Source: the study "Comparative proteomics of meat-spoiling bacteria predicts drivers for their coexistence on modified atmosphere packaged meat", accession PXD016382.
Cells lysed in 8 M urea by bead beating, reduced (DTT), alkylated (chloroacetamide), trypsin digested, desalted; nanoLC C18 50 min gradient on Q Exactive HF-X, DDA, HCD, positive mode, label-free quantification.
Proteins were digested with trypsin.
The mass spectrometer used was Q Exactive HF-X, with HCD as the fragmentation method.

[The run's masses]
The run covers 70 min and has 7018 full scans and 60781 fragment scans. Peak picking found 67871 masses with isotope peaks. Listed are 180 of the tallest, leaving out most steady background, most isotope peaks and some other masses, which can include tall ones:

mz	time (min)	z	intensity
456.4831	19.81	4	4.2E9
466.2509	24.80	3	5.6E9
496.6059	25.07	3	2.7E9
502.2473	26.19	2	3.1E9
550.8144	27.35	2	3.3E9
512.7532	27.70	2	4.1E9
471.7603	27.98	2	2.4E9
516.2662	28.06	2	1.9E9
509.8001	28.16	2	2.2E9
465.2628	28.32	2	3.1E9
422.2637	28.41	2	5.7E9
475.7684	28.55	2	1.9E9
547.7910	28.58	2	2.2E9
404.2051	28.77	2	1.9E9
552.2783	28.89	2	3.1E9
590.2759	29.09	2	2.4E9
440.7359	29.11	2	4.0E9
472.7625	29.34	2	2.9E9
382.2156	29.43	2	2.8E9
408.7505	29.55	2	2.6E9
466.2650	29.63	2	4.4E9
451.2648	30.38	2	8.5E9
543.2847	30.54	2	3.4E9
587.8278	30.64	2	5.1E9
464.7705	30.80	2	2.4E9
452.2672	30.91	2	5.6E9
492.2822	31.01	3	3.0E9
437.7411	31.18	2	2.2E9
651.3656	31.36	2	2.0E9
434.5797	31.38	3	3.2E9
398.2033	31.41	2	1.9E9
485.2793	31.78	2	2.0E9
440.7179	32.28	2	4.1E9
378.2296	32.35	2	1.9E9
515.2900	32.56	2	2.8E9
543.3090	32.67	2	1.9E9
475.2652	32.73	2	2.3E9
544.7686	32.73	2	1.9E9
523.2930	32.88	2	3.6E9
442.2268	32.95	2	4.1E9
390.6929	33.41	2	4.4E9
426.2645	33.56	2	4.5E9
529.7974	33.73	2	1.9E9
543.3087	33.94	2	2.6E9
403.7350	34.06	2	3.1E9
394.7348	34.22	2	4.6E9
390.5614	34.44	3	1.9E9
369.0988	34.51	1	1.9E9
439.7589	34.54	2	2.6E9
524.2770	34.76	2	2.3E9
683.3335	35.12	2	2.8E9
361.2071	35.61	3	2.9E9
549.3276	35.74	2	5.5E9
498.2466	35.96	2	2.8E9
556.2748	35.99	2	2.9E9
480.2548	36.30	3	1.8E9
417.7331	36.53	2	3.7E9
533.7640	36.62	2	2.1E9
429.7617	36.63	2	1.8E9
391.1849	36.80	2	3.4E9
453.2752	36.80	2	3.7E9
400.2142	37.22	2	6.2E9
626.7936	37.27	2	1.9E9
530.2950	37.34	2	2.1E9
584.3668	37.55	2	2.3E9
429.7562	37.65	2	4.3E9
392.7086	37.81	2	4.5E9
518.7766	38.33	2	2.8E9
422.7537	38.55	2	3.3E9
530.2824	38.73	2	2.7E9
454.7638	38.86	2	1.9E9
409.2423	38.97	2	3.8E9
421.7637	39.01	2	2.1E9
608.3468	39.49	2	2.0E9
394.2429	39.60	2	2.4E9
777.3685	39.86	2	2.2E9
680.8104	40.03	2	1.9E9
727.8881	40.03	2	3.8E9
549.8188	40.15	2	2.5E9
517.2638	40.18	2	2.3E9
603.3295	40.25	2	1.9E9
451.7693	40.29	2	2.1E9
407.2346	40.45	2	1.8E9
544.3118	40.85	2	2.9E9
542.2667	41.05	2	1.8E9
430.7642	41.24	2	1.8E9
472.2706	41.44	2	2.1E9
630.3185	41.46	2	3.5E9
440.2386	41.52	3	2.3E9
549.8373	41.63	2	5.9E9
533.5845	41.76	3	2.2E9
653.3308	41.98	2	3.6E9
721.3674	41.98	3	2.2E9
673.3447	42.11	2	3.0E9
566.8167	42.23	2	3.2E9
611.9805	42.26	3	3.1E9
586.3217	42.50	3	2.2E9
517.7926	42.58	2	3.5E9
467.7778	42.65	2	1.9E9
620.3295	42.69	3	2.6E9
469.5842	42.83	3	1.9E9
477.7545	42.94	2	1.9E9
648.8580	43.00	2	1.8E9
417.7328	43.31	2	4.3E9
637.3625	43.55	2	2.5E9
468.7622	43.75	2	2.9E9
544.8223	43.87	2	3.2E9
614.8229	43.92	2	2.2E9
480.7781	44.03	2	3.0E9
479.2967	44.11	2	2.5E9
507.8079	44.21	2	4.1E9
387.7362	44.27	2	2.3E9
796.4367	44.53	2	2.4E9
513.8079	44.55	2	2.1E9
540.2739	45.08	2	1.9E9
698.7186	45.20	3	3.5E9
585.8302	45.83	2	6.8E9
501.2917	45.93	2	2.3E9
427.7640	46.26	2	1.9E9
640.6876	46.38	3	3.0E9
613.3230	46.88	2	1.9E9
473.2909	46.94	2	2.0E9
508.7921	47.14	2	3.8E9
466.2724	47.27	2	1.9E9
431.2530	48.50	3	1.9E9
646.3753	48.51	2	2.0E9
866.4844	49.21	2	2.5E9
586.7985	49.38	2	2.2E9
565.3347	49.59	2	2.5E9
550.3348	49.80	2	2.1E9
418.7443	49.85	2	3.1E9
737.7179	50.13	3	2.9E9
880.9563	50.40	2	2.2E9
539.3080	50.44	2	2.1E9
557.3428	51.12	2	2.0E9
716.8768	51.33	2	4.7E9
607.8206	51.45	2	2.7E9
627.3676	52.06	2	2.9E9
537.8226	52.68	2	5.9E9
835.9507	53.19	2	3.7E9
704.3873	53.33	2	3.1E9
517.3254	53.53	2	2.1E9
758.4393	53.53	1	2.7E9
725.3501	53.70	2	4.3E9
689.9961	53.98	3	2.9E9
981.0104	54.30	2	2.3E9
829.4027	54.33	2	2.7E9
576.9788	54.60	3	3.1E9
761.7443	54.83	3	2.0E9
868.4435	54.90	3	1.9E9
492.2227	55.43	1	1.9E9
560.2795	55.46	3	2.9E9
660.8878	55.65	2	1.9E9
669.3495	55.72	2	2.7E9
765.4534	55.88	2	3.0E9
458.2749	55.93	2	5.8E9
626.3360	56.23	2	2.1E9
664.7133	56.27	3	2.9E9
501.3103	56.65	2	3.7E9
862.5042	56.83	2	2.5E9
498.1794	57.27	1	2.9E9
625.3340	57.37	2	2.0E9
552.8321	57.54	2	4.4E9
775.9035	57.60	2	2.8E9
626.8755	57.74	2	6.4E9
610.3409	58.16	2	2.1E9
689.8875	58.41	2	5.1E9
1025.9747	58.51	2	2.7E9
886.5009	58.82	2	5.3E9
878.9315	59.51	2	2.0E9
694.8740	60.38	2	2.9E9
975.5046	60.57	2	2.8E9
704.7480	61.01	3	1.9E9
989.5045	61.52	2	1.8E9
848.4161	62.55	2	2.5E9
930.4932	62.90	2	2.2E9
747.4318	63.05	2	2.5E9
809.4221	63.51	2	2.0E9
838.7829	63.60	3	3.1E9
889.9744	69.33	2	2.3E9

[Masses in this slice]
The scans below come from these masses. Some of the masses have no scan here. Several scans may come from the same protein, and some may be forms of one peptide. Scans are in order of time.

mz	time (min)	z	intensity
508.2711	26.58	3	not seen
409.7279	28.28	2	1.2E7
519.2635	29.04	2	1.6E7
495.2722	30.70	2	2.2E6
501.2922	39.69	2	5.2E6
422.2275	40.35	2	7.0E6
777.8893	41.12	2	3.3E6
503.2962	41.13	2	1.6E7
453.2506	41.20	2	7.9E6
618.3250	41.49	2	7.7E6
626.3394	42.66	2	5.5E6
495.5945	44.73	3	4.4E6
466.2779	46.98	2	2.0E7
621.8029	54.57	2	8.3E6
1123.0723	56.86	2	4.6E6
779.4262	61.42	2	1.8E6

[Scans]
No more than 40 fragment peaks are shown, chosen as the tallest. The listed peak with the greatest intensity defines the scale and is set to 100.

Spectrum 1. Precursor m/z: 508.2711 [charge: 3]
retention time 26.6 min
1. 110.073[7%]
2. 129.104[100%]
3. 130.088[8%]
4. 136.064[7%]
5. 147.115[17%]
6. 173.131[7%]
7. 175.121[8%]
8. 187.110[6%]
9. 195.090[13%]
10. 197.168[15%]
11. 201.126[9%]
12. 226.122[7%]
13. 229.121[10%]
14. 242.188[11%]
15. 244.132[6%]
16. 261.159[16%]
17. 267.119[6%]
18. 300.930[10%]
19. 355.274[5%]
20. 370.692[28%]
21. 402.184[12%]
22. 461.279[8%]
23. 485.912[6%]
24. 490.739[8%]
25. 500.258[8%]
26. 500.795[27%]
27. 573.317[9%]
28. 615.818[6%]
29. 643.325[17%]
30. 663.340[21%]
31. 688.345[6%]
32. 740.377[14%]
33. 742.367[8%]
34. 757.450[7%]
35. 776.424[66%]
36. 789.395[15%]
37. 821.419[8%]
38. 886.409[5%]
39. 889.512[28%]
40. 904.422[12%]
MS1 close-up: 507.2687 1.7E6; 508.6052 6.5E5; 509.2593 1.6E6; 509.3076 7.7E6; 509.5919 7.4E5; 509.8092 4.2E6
Peptide call: none found

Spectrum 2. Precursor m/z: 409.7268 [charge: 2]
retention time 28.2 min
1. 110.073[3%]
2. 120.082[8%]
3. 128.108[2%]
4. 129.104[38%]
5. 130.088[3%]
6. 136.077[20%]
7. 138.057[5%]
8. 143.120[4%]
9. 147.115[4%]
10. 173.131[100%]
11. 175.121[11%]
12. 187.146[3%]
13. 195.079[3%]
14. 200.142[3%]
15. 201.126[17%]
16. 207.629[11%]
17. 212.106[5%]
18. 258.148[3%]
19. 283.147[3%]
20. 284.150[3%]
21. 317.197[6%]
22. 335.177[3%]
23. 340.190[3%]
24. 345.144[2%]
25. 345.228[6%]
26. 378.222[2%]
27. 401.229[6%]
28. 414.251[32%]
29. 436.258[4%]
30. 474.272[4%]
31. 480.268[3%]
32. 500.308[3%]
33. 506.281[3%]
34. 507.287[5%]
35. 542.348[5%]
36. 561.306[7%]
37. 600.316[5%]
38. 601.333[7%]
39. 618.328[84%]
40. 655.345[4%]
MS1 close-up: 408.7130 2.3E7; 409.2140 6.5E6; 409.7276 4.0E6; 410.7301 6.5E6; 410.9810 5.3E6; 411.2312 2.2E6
Peptide call: SLGSEAVR, probability 99%
From: LacI family DNA-binding transcriptional regulator (C122C_0556, A0A9Q3SY23)
Annotation: [(175.12, "y1+"), (345.23, "y3+"), (474.27, "y4+"), (561.31, "y5+"), (618.33, "y6+"), (201.13, "b2+"), (258.15, "b3+"), (600.32, "y6-H2O+"), (173.13, "a2+"), (345.14, "GSEA internal")]

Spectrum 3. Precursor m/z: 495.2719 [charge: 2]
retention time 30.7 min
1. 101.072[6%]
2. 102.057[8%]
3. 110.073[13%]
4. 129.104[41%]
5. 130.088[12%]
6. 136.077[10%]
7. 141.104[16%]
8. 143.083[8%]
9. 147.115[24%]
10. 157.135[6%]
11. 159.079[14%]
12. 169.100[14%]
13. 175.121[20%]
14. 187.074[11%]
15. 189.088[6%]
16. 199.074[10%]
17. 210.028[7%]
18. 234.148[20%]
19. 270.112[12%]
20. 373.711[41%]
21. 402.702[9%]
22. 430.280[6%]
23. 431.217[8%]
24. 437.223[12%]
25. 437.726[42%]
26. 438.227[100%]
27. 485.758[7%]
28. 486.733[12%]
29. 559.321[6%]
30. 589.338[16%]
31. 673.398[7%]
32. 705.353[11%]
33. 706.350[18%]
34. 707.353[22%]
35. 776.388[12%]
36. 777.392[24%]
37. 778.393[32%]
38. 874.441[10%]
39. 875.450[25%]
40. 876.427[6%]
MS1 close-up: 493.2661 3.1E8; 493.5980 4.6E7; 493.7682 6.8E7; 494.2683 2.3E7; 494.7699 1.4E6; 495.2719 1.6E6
Peptide call: DTAIAAVNSK, probability 80%
From: DHA2 family efflux MFS transporter permease subunit (KIJ12_04540, A0A9Q3SVB3), if the peptide is right
Annotation: [(147.12, "y1+"), (234.15, "y2+"), (589.34, "y6+"), (129.10, "y1-H2O+"), (130.09, "y1-NH3+"), (199.07, "b2-H2O+"), (270.11, "b3-H2O+"), (189.09, "a2+")]

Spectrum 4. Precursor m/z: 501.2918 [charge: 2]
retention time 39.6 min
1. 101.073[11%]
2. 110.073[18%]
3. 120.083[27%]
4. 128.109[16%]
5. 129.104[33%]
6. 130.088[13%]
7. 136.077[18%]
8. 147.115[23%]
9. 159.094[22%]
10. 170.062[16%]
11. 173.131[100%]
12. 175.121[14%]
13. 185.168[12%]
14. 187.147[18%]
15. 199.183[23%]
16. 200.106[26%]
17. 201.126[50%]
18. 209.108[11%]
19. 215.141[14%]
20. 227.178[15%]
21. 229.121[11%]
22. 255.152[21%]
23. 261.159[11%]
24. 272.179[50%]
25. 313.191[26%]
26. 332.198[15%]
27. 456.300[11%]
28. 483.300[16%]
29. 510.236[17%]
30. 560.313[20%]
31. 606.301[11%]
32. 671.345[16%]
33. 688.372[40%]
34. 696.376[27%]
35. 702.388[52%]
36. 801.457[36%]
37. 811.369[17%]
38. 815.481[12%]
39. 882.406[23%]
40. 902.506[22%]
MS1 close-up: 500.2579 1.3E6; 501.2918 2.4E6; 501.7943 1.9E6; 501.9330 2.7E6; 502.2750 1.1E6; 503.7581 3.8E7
Peptide call: VTIQDIANK, probability 99%
From: LacI family DNA-binding transcriptional regulator (C122C_0556, A0A9Q3SY23)
Annotation: [(147.12, "y1+"), (261.16, "y2+"), (332.20, "y3+"), (560.31, "y5+"), (688.37, "y6+"), (801.46, "y7+"), (902.51, "y8+"), (201.13, "b2+"), (129.10, "y1-H2O+"), (130.09, "y1-NH3+"), (671.35, "y6-NH3+"), (173.13, "a2+"), (101.07, "imm(Q)")]

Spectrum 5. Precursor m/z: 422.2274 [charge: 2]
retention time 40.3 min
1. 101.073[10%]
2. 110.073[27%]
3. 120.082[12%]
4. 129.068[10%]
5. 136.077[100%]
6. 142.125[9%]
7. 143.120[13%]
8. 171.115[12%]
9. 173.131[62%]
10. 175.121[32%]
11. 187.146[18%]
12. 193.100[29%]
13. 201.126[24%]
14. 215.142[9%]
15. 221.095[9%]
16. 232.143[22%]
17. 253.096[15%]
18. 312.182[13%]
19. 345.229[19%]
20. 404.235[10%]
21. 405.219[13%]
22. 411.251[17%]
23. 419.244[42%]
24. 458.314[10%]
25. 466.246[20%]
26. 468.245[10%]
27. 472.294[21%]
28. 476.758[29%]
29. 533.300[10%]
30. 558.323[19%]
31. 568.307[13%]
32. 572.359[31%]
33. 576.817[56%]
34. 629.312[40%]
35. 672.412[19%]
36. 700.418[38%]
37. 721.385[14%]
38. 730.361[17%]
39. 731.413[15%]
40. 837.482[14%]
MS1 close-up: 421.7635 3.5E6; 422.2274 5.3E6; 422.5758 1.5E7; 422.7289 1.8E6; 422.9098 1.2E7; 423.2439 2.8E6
Peptide call: LTYSFGR, probability 99%
From: Amino acid permease (KII88_07355, A0AB35G051)
Annotation: [(175.12, "y1+"), (232.14, "y2+"), (466.25, "y4+"), (629.31, "y5+"), (730.36, "y6+"), (215.14, "b2+"), (187.15, "a2+"), (120.08, "imm(F)"), (136.08, "imm(Y)")]
Apparently also in the isolation window: ISIDHQNLIGR [z=3] - b2+ 201.13, y3+ 345.23, y4+ 458.31, y5+ 572.36, y6+ 700.42, y7+ 837.48

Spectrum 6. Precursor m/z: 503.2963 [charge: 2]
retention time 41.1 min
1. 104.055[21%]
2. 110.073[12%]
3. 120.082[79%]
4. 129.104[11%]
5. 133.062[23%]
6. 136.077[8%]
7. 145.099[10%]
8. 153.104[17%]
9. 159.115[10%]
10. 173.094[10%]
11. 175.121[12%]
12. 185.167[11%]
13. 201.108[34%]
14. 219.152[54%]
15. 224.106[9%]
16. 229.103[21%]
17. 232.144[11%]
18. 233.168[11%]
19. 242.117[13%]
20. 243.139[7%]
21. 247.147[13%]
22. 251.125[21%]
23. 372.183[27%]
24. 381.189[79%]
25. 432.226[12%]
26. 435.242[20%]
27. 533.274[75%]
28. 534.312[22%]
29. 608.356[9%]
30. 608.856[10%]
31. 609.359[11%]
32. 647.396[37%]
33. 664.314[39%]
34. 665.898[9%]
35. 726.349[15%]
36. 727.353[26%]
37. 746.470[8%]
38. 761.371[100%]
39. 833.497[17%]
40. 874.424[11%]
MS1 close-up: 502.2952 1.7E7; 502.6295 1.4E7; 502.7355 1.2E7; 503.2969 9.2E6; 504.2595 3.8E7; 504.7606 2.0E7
Peptide call: ATSVIVPYR, probability 99%
From: LacI family DNA-binding transcriptional regulator (C122C_0556, A0A9Q3SY23)
Annotation: [(175.12, "y1+"), (435.24, "y3+"), (534.31, "y4+"), (647.40, "y5+"), (746.47, "y6+"), (833.50, "y7+"), (173.09, "b2+"), (242.12, "b3-H2O+"), (145.10, "a2+"), (136.08, "imm(Y)")]
Apparently also in the isolation window: VFPMTAEGR [z=2] - y2+ 232.14, b2+ 247.15, y4+ 432.23, y5+ 533.27, y6+ 664.31, y7+ 761.37

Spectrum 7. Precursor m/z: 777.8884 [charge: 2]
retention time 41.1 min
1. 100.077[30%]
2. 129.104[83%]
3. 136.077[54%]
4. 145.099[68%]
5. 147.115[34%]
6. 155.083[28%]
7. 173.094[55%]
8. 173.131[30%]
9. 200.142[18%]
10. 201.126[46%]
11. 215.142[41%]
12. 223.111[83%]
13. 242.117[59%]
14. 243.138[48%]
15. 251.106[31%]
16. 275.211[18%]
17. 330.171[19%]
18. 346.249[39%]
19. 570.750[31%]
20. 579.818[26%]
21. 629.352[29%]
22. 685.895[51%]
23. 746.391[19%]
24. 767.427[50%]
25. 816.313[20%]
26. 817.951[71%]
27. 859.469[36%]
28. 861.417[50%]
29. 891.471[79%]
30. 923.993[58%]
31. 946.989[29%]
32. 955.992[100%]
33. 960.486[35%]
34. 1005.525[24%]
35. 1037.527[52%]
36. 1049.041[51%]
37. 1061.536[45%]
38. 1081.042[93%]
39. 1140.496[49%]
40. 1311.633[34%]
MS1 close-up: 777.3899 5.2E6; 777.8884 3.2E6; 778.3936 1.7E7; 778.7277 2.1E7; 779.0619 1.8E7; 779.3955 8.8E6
Peptide call: IESYTVDDLNQTR at M+1, probability 99%
From: Sodium:proton antiporter (KII88_07170, A0AB35G0U5)
Annotation: [(746.39, "y6+"), (861.42, "y7+"), (960.49, "y8+"), (1061.54, "y9+"), (1311.63, "y11+"), (243.14, "b2+"), (330.17, "b3+"), (215.14, "a2+"), (136.08, "imm(Y)")]

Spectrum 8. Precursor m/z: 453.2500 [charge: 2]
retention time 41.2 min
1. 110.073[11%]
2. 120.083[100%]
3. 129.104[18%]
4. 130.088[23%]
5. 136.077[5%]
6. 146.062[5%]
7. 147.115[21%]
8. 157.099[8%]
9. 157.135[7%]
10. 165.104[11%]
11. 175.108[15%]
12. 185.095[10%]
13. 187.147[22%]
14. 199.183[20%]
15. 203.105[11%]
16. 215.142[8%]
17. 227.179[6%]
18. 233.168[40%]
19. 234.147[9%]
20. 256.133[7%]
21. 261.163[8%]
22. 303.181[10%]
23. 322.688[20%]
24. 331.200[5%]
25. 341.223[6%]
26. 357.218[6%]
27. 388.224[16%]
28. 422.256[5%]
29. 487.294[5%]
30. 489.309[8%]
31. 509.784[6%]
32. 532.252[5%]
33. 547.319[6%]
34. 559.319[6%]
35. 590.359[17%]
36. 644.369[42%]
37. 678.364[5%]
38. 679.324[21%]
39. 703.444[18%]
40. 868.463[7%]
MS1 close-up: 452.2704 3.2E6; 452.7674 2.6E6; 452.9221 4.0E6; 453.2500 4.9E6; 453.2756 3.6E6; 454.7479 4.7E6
Peptide call: not identified

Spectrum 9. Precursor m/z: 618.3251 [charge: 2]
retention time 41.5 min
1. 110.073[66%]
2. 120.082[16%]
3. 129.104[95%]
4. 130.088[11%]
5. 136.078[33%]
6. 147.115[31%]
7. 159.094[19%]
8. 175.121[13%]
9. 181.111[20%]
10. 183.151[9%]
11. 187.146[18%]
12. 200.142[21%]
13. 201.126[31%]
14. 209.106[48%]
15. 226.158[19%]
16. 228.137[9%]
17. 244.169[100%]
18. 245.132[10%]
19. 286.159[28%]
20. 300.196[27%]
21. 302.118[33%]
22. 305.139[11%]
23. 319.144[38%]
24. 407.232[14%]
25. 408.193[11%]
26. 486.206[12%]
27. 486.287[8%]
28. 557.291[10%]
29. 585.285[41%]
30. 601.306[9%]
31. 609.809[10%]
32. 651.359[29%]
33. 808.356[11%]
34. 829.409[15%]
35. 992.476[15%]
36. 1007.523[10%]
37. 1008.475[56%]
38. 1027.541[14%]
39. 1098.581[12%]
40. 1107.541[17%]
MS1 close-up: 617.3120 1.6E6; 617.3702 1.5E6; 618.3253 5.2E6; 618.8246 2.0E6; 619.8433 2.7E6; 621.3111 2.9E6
Peptide call: HANYVPFYPK, probability 99%
From: Amino acid permease (KII88_07355, A0AB35G051)
Annotation: [(147.12, "y1+"), (244.17, "y2+"), (407.23, "y3+"), (651.36, "y5+"), (1027.54, "y8+"), (1098.58, "y9+"), (209.11, "b2+"), (585.29, "b5+"), (829.41, "b7+"), (992.48, "b8+"), (129.10, "y1-H2O+"), (130.09, "y1-NH3+"), (226.16, "y2-H2O+"), (305.14, "b3-H2O+"), (181.11, "a2+"), (557.29, "a5+"), (609.81, "precursor-NH3++"), (245.13, "PF internal"), (110.07, "imm(H)"), (120.08, "imm(F)"), (136.08, "imm(Y)")]

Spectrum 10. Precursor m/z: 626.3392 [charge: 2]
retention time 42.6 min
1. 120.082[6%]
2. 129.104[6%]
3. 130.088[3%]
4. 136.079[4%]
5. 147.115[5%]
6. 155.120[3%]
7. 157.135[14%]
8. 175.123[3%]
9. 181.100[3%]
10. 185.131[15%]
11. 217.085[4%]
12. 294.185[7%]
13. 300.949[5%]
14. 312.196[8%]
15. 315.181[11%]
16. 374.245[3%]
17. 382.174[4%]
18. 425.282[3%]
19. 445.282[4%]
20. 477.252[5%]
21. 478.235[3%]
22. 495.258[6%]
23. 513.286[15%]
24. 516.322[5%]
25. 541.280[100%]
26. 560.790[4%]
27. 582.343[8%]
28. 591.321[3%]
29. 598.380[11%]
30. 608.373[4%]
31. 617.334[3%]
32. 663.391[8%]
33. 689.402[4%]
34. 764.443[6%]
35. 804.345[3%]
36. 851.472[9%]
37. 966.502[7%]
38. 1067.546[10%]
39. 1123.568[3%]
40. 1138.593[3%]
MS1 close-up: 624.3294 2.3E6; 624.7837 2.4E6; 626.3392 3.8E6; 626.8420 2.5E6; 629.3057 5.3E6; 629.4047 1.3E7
Peptide call: LATDSTFAANIK, probability 99%
From: Sodium:proton antiporter (KII88_07170, A0AB35G0U5)
Annotation: [(147.12, "y1+"), (374.25, "y3+"), (445.28, "y4+"), (516.32, "y5+"), (663.39, "y6+"), (764.44, "y7+"), (851.47, "y8+"), (966.50, "y9+"), (1067.55, "y10+"), (1138.59, "y11+"), (185.13, "b2+"), (129.10, "y1-H2O+"), (130.09, "y1-NH3+"), (560.79, "y11-H2O++"), (157.14, "a2+"), (617.33, "precursor-H2O++"), (120.08, "imm(F)")]

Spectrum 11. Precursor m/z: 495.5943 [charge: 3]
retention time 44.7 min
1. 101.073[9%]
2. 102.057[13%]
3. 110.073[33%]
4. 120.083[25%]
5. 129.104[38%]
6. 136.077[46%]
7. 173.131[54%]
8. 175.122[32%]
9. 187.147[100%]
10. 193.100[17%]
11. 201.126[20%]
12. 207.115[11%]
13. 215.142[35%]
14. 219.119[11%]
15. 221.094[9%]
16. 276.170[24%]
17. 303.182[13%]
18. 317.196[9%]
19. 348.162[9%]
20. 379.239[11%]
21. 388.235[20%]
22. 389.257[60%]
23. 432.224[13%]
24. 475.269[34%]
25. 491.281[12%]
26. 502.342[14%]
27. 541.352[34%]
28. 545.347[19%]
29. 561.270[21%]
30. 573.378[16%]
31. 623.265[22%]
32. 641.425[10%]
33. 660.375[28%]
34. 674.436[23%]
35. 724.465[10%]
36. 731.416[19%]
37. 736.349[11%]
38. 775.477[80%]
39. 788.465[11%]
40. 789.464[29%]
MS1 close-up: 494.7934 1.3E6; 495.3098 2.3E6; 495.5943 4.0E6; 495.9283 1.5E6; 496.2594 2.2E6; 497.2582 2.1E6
Peptide call: ESTWHIAN[+0.9840]GVITR, probability 99%
From: Sodium:proton antiporter (KII88_07170, A0AB35G0U5)
Annotation: [(175.12, "y1+"), (276.17, "y2+"), (389.26, "y3+"), (545.35, "y5+"), (660.38, "y6+"), (731.42, "y7+"), (491.28, "y9++"), (623.27, "b5-H2O+"), (736.35, "b6-H2O+"), (102.06, "a1+"), (110.07, "imm(H)")]

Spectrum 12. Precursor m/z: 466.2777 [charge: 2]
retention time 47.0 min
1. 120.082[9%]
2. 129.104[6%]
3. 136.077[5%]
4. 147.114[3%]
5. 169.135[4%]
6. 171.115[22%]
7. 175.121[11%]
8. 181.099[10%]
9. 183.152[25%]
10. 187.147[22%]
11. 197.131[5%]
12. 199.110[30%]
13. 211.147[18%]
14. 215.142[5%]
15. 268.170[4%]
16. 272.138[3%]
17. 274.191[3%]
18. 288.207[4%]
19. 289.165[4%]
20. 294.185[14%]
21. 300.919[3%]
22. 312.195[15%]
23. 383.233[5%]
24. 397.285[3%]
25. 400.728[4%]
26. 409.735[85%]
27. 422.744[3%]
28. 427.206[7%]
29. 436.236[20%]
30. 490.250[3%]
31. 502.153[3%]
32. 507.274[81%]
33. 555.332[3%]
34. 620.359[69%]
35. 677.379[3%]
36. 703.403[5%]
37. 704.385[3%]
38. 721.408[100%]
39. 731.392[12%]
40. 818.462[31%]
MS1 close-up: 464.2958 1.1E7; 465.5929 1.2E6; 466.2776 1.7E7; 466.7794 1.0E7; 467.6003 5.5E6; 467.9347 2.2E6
Peptide call: LPTIAFNR, probability 99%
From: LacI family DNA-binding transcriptional regulator (C122C_0556, A0A9Q3SY23)
Annotation: [(175.12, "y1+"), (289.17, "y2+"), (436.24, "y3+"), (507.27, "y4+"), (620.36, "y5+"), (721.41, "y6+"), (818.46, "y7+"), (409.74, "y7++"), (211.15, "b2+"), (312.20, "b3+"), (272.14, "y2-NH3+"), (490.25, "y4-NH3+"), (703.40, "y6-H2O+"), (704.39, "y6-NH3+"), (400.73, "y7-H2O++"), (294.19, "b3-H2O+"), (183.15, "a2+"), (171.12, "PT-CO internal"), (181.10, "PT-H2O internal"), (187.15, "TI-CO internal"), (197.13, "TI-H2O internal"), (199.11, "PT internal"), (215.14, "TI internal"), (383.23, "PTIA internal"), (120.08, "imm(F)")]

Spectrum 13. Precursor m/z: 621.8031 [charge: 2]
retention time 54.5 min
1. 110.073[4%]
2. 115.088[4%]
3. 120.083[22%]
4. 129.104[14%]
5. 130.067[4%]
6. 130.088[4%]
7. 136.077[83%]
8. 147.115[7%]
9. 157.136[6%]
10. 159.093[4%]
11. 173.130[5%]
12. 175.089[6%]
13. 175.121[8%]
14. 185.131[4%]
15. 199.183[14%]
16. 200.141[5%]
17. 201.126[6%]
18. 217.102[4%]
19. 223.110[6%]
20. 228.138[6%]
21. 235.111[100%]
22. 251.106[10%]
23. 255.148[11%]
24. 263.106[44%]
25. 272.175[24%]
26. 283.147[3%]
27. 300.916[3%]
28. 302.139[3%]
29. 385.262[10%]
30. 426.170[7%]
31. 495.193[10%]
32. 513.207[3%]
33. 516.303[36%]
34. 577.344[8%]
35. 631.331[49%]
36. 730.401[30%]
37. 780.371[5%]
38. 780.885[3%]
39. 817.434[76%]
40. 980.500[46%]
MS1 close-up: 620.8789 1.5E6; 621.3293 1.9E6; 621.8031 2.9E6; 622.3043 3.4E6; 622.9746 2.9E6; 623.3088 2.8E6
Peptide call: N[+0.9840]FYSVDMLPR, probability 98%
From: LacI family DNA-binding transcriptional regulator (C122C_0556, A0A9Q3SY23)
Annotation: [(175.12, "y1+"), (272.18, "y2+"), (385.26, "y3+"), (516.30, "y4+"), (631.33, "y5+"), (730.40, "y6+"), (817.43, "y7+"), (980.50, "y8+"), (263.11, "b2+"), (426.17, "b3+"), (513.21, "b4+"), (255.15, "y2-NH3+"), (495.19, "b4-H2O+"), (235.11, "a2+"), (223.11, "YS-CO internal"), (251.11, "YS internal"), (302.14, "SVD internal"), (120.08, "imm(F)"), (136.08, "imm(Y)")]

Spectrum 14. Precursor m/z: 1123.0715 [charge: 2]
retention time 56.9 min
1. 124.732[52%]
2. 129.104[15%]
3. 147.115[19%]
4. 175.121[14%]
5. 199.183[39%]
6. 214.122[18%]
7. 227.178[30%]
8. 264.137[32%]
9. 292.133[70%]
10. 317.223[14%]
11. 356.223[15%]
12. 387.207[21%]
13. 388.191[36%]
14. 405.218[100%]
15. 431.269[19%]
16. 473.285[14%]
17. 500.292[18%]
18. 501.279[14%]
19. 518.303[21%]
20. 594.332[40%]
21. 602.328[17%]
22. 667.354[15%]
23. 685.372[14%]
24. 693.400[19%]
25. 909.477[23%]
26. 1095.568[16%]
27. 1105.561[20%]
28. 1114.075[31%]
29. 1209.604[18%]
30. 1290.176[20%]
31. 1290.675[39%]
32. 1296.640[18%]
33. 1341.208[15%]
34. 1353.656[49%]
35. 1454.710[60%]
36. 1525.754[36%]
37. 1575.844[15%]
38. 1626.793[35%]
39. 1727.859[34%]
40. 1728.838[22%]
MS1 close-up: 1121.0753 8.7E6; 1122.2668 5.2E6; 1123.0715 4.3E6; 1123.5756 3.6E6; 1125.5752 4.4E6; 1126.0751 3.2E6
Peptide call: QYLLTTATGSNWSEVYNAVK, probability 99%
From: LacI family DNA-binding transcriptional regulator (C122C_0556, A0A9Q3SY23)
Annotation: [(147.12, "y1+"), (317.22, "y3+"), (431.27, "y4+"), (594.33, "y5+"), (693.40, "y6+"), (909.48, "y8+"), (1095.57, "y9+"), (1209.60, "y10+"), (1296.64, "y11+"), (1353.66, "y12+"), (1454.71, "y13+"), (1525.75, "y14+"), (1626.79, "y15+"), (1727.86, "y16+"), (292.13, "b2+"), (405.22, "b3+"), (518.30, "b4+"), (129.10, "y1-H2O+"), (387.21, "b3-H2O+"), (388.19, "b3-NH3+"), (500.29, "b4-H2O+"), (501.28, "b4-NH3+"), (602.33, "b5-NH3+"), (264.14, "a2+"), (1114.08, "precursor-H2O++"), (199.18, "LL-CO internal"), (227.18, "LL internal")]

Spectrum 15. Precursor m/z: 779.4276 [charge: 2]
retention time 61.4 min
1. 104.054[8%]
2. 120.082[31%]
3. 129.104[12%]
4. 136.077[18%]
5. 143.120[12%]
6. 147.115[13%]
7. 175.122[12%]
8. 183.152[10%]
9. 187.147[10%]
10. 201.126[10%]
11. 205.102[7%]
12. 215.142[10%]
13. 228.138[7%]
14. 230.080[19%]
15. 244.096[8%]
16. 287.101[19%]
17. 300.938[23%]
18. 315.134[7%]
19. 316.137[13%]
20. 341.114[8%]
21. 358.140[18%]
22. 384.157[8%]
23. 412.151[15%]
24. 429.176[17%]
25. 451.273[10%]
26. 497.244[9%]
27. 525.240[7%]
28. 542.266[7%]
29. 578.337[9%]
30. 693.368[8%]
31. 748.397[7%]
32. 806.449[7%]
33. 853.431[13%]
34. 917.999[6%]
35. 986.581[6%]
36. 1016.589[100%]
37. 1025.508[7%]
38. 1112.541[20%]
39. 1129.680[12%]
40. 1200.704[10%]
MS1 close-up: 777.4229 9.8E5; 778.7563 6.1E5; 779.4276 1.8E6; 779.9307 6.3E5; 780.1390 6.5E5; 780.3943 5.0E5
Peptide call: NDGAALPILDLNGFK, probability 75%
Annotation: [(147.12, "y1+"), (578.34, "y5+"), (693.37, "y6+"), (806.45, "y7+"), (1016.59, "y9+"), (1129.68, "y10+"), (1200.70, "y11+"), (230.08, "b2+"), (287.10, "b3+"), (358.14, "b4+"), (429.18, "b5+"), (542.27, "b6+"), (129.10, "y1-H2O+"), (451.27, "y8-H2O++"), (341.11, "b4-NH3+"), (412.15, "b5-NH3+"), (525.24, "b6-NH3+"), (228.14, "LN internal"), (244.10, "DGA internal"), (315.13, "DGAA internal"), (120.08, "imm(F)")]

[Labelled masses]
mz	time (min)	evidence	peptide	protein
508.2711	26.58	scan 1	unknown	-
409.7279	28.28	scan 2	SLGSEAVR	LacI family DNA-binding transcriptional regulator (A0A9Q3SY23)
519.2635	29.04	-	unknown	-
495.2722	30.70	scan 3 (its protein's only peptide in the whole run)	DTAIAAVNSK (uncertain)	DHA2 family efflux MFS transporter permease subunit (A0A9Q3SVB3), if the peptide is right (rests on one peptide)
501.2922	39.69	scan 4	VTIQDIANK	LacI family DNA-binding transcriptional regulator (A0A9Q3SY23)
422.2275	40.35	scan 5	LTYSFGR	Amino acid permease (A0AB35G051)
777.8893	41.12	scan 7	IESYTVDDLNQTR at M+1	Sodium:proton antiporter (A0AB35G0U5)
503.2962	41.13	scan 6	ATSVIVPYR	LacI family DNA-binding transcriptional regulator (A0A9Q3SY23)
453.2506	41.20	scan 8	unknown	-
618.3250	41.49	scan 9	HANYVPFYPK	Amino acid permease (A0AB35G051)
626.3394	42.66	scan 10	LATDSTFAANIK	Sodium:proton antiporter (A0AB35G0U5)
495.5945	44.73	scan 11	ESTWHIAN[+0.9840]GVITR	Sodium:proton antiporter (A0AB35G0U5)
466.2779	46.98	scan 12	LPTIAFNR	LacI family DNA-binding transcriptional regulator (A0A9Q3SY23)
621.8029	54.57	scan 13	N[+0.9840]FYSVDMLPR	LacI family DNA-binding transcriptional regulator (A0A9Q3SY23)
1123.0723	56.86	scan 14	QYLLTTATGSNWSEVYNAVK	LacI family DNA-binding transcriptional regulator (A0A9Q3SY23)
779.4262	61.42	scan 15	NDGAALPILDLNGFK (uncertain)	-

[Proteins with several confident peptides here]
- Scans 2, 4, 6, 12, 13 and 14: 6 peptides of LacI family DNA-binding transcriptional regulator (C122C_0556, A0A9Q3SY23). These scans cover residues 2-10, 94-113, 265-272, 282-299 and 314-322 of its 331 residues.
- Scans 5 and 9: 2 peptides of Amino acid permease (KII88_07355, A0AB35G051). These scans cover residues 206-215 and 333-339 of its 466 residues.
- Scans 7, 10 and 11: 3 peptides of Sodium:proton antiporter (KII88_07170, A0AB35G0U5). These scans cover residues 424-436, 548-560 and 571-582 of its 710 residues.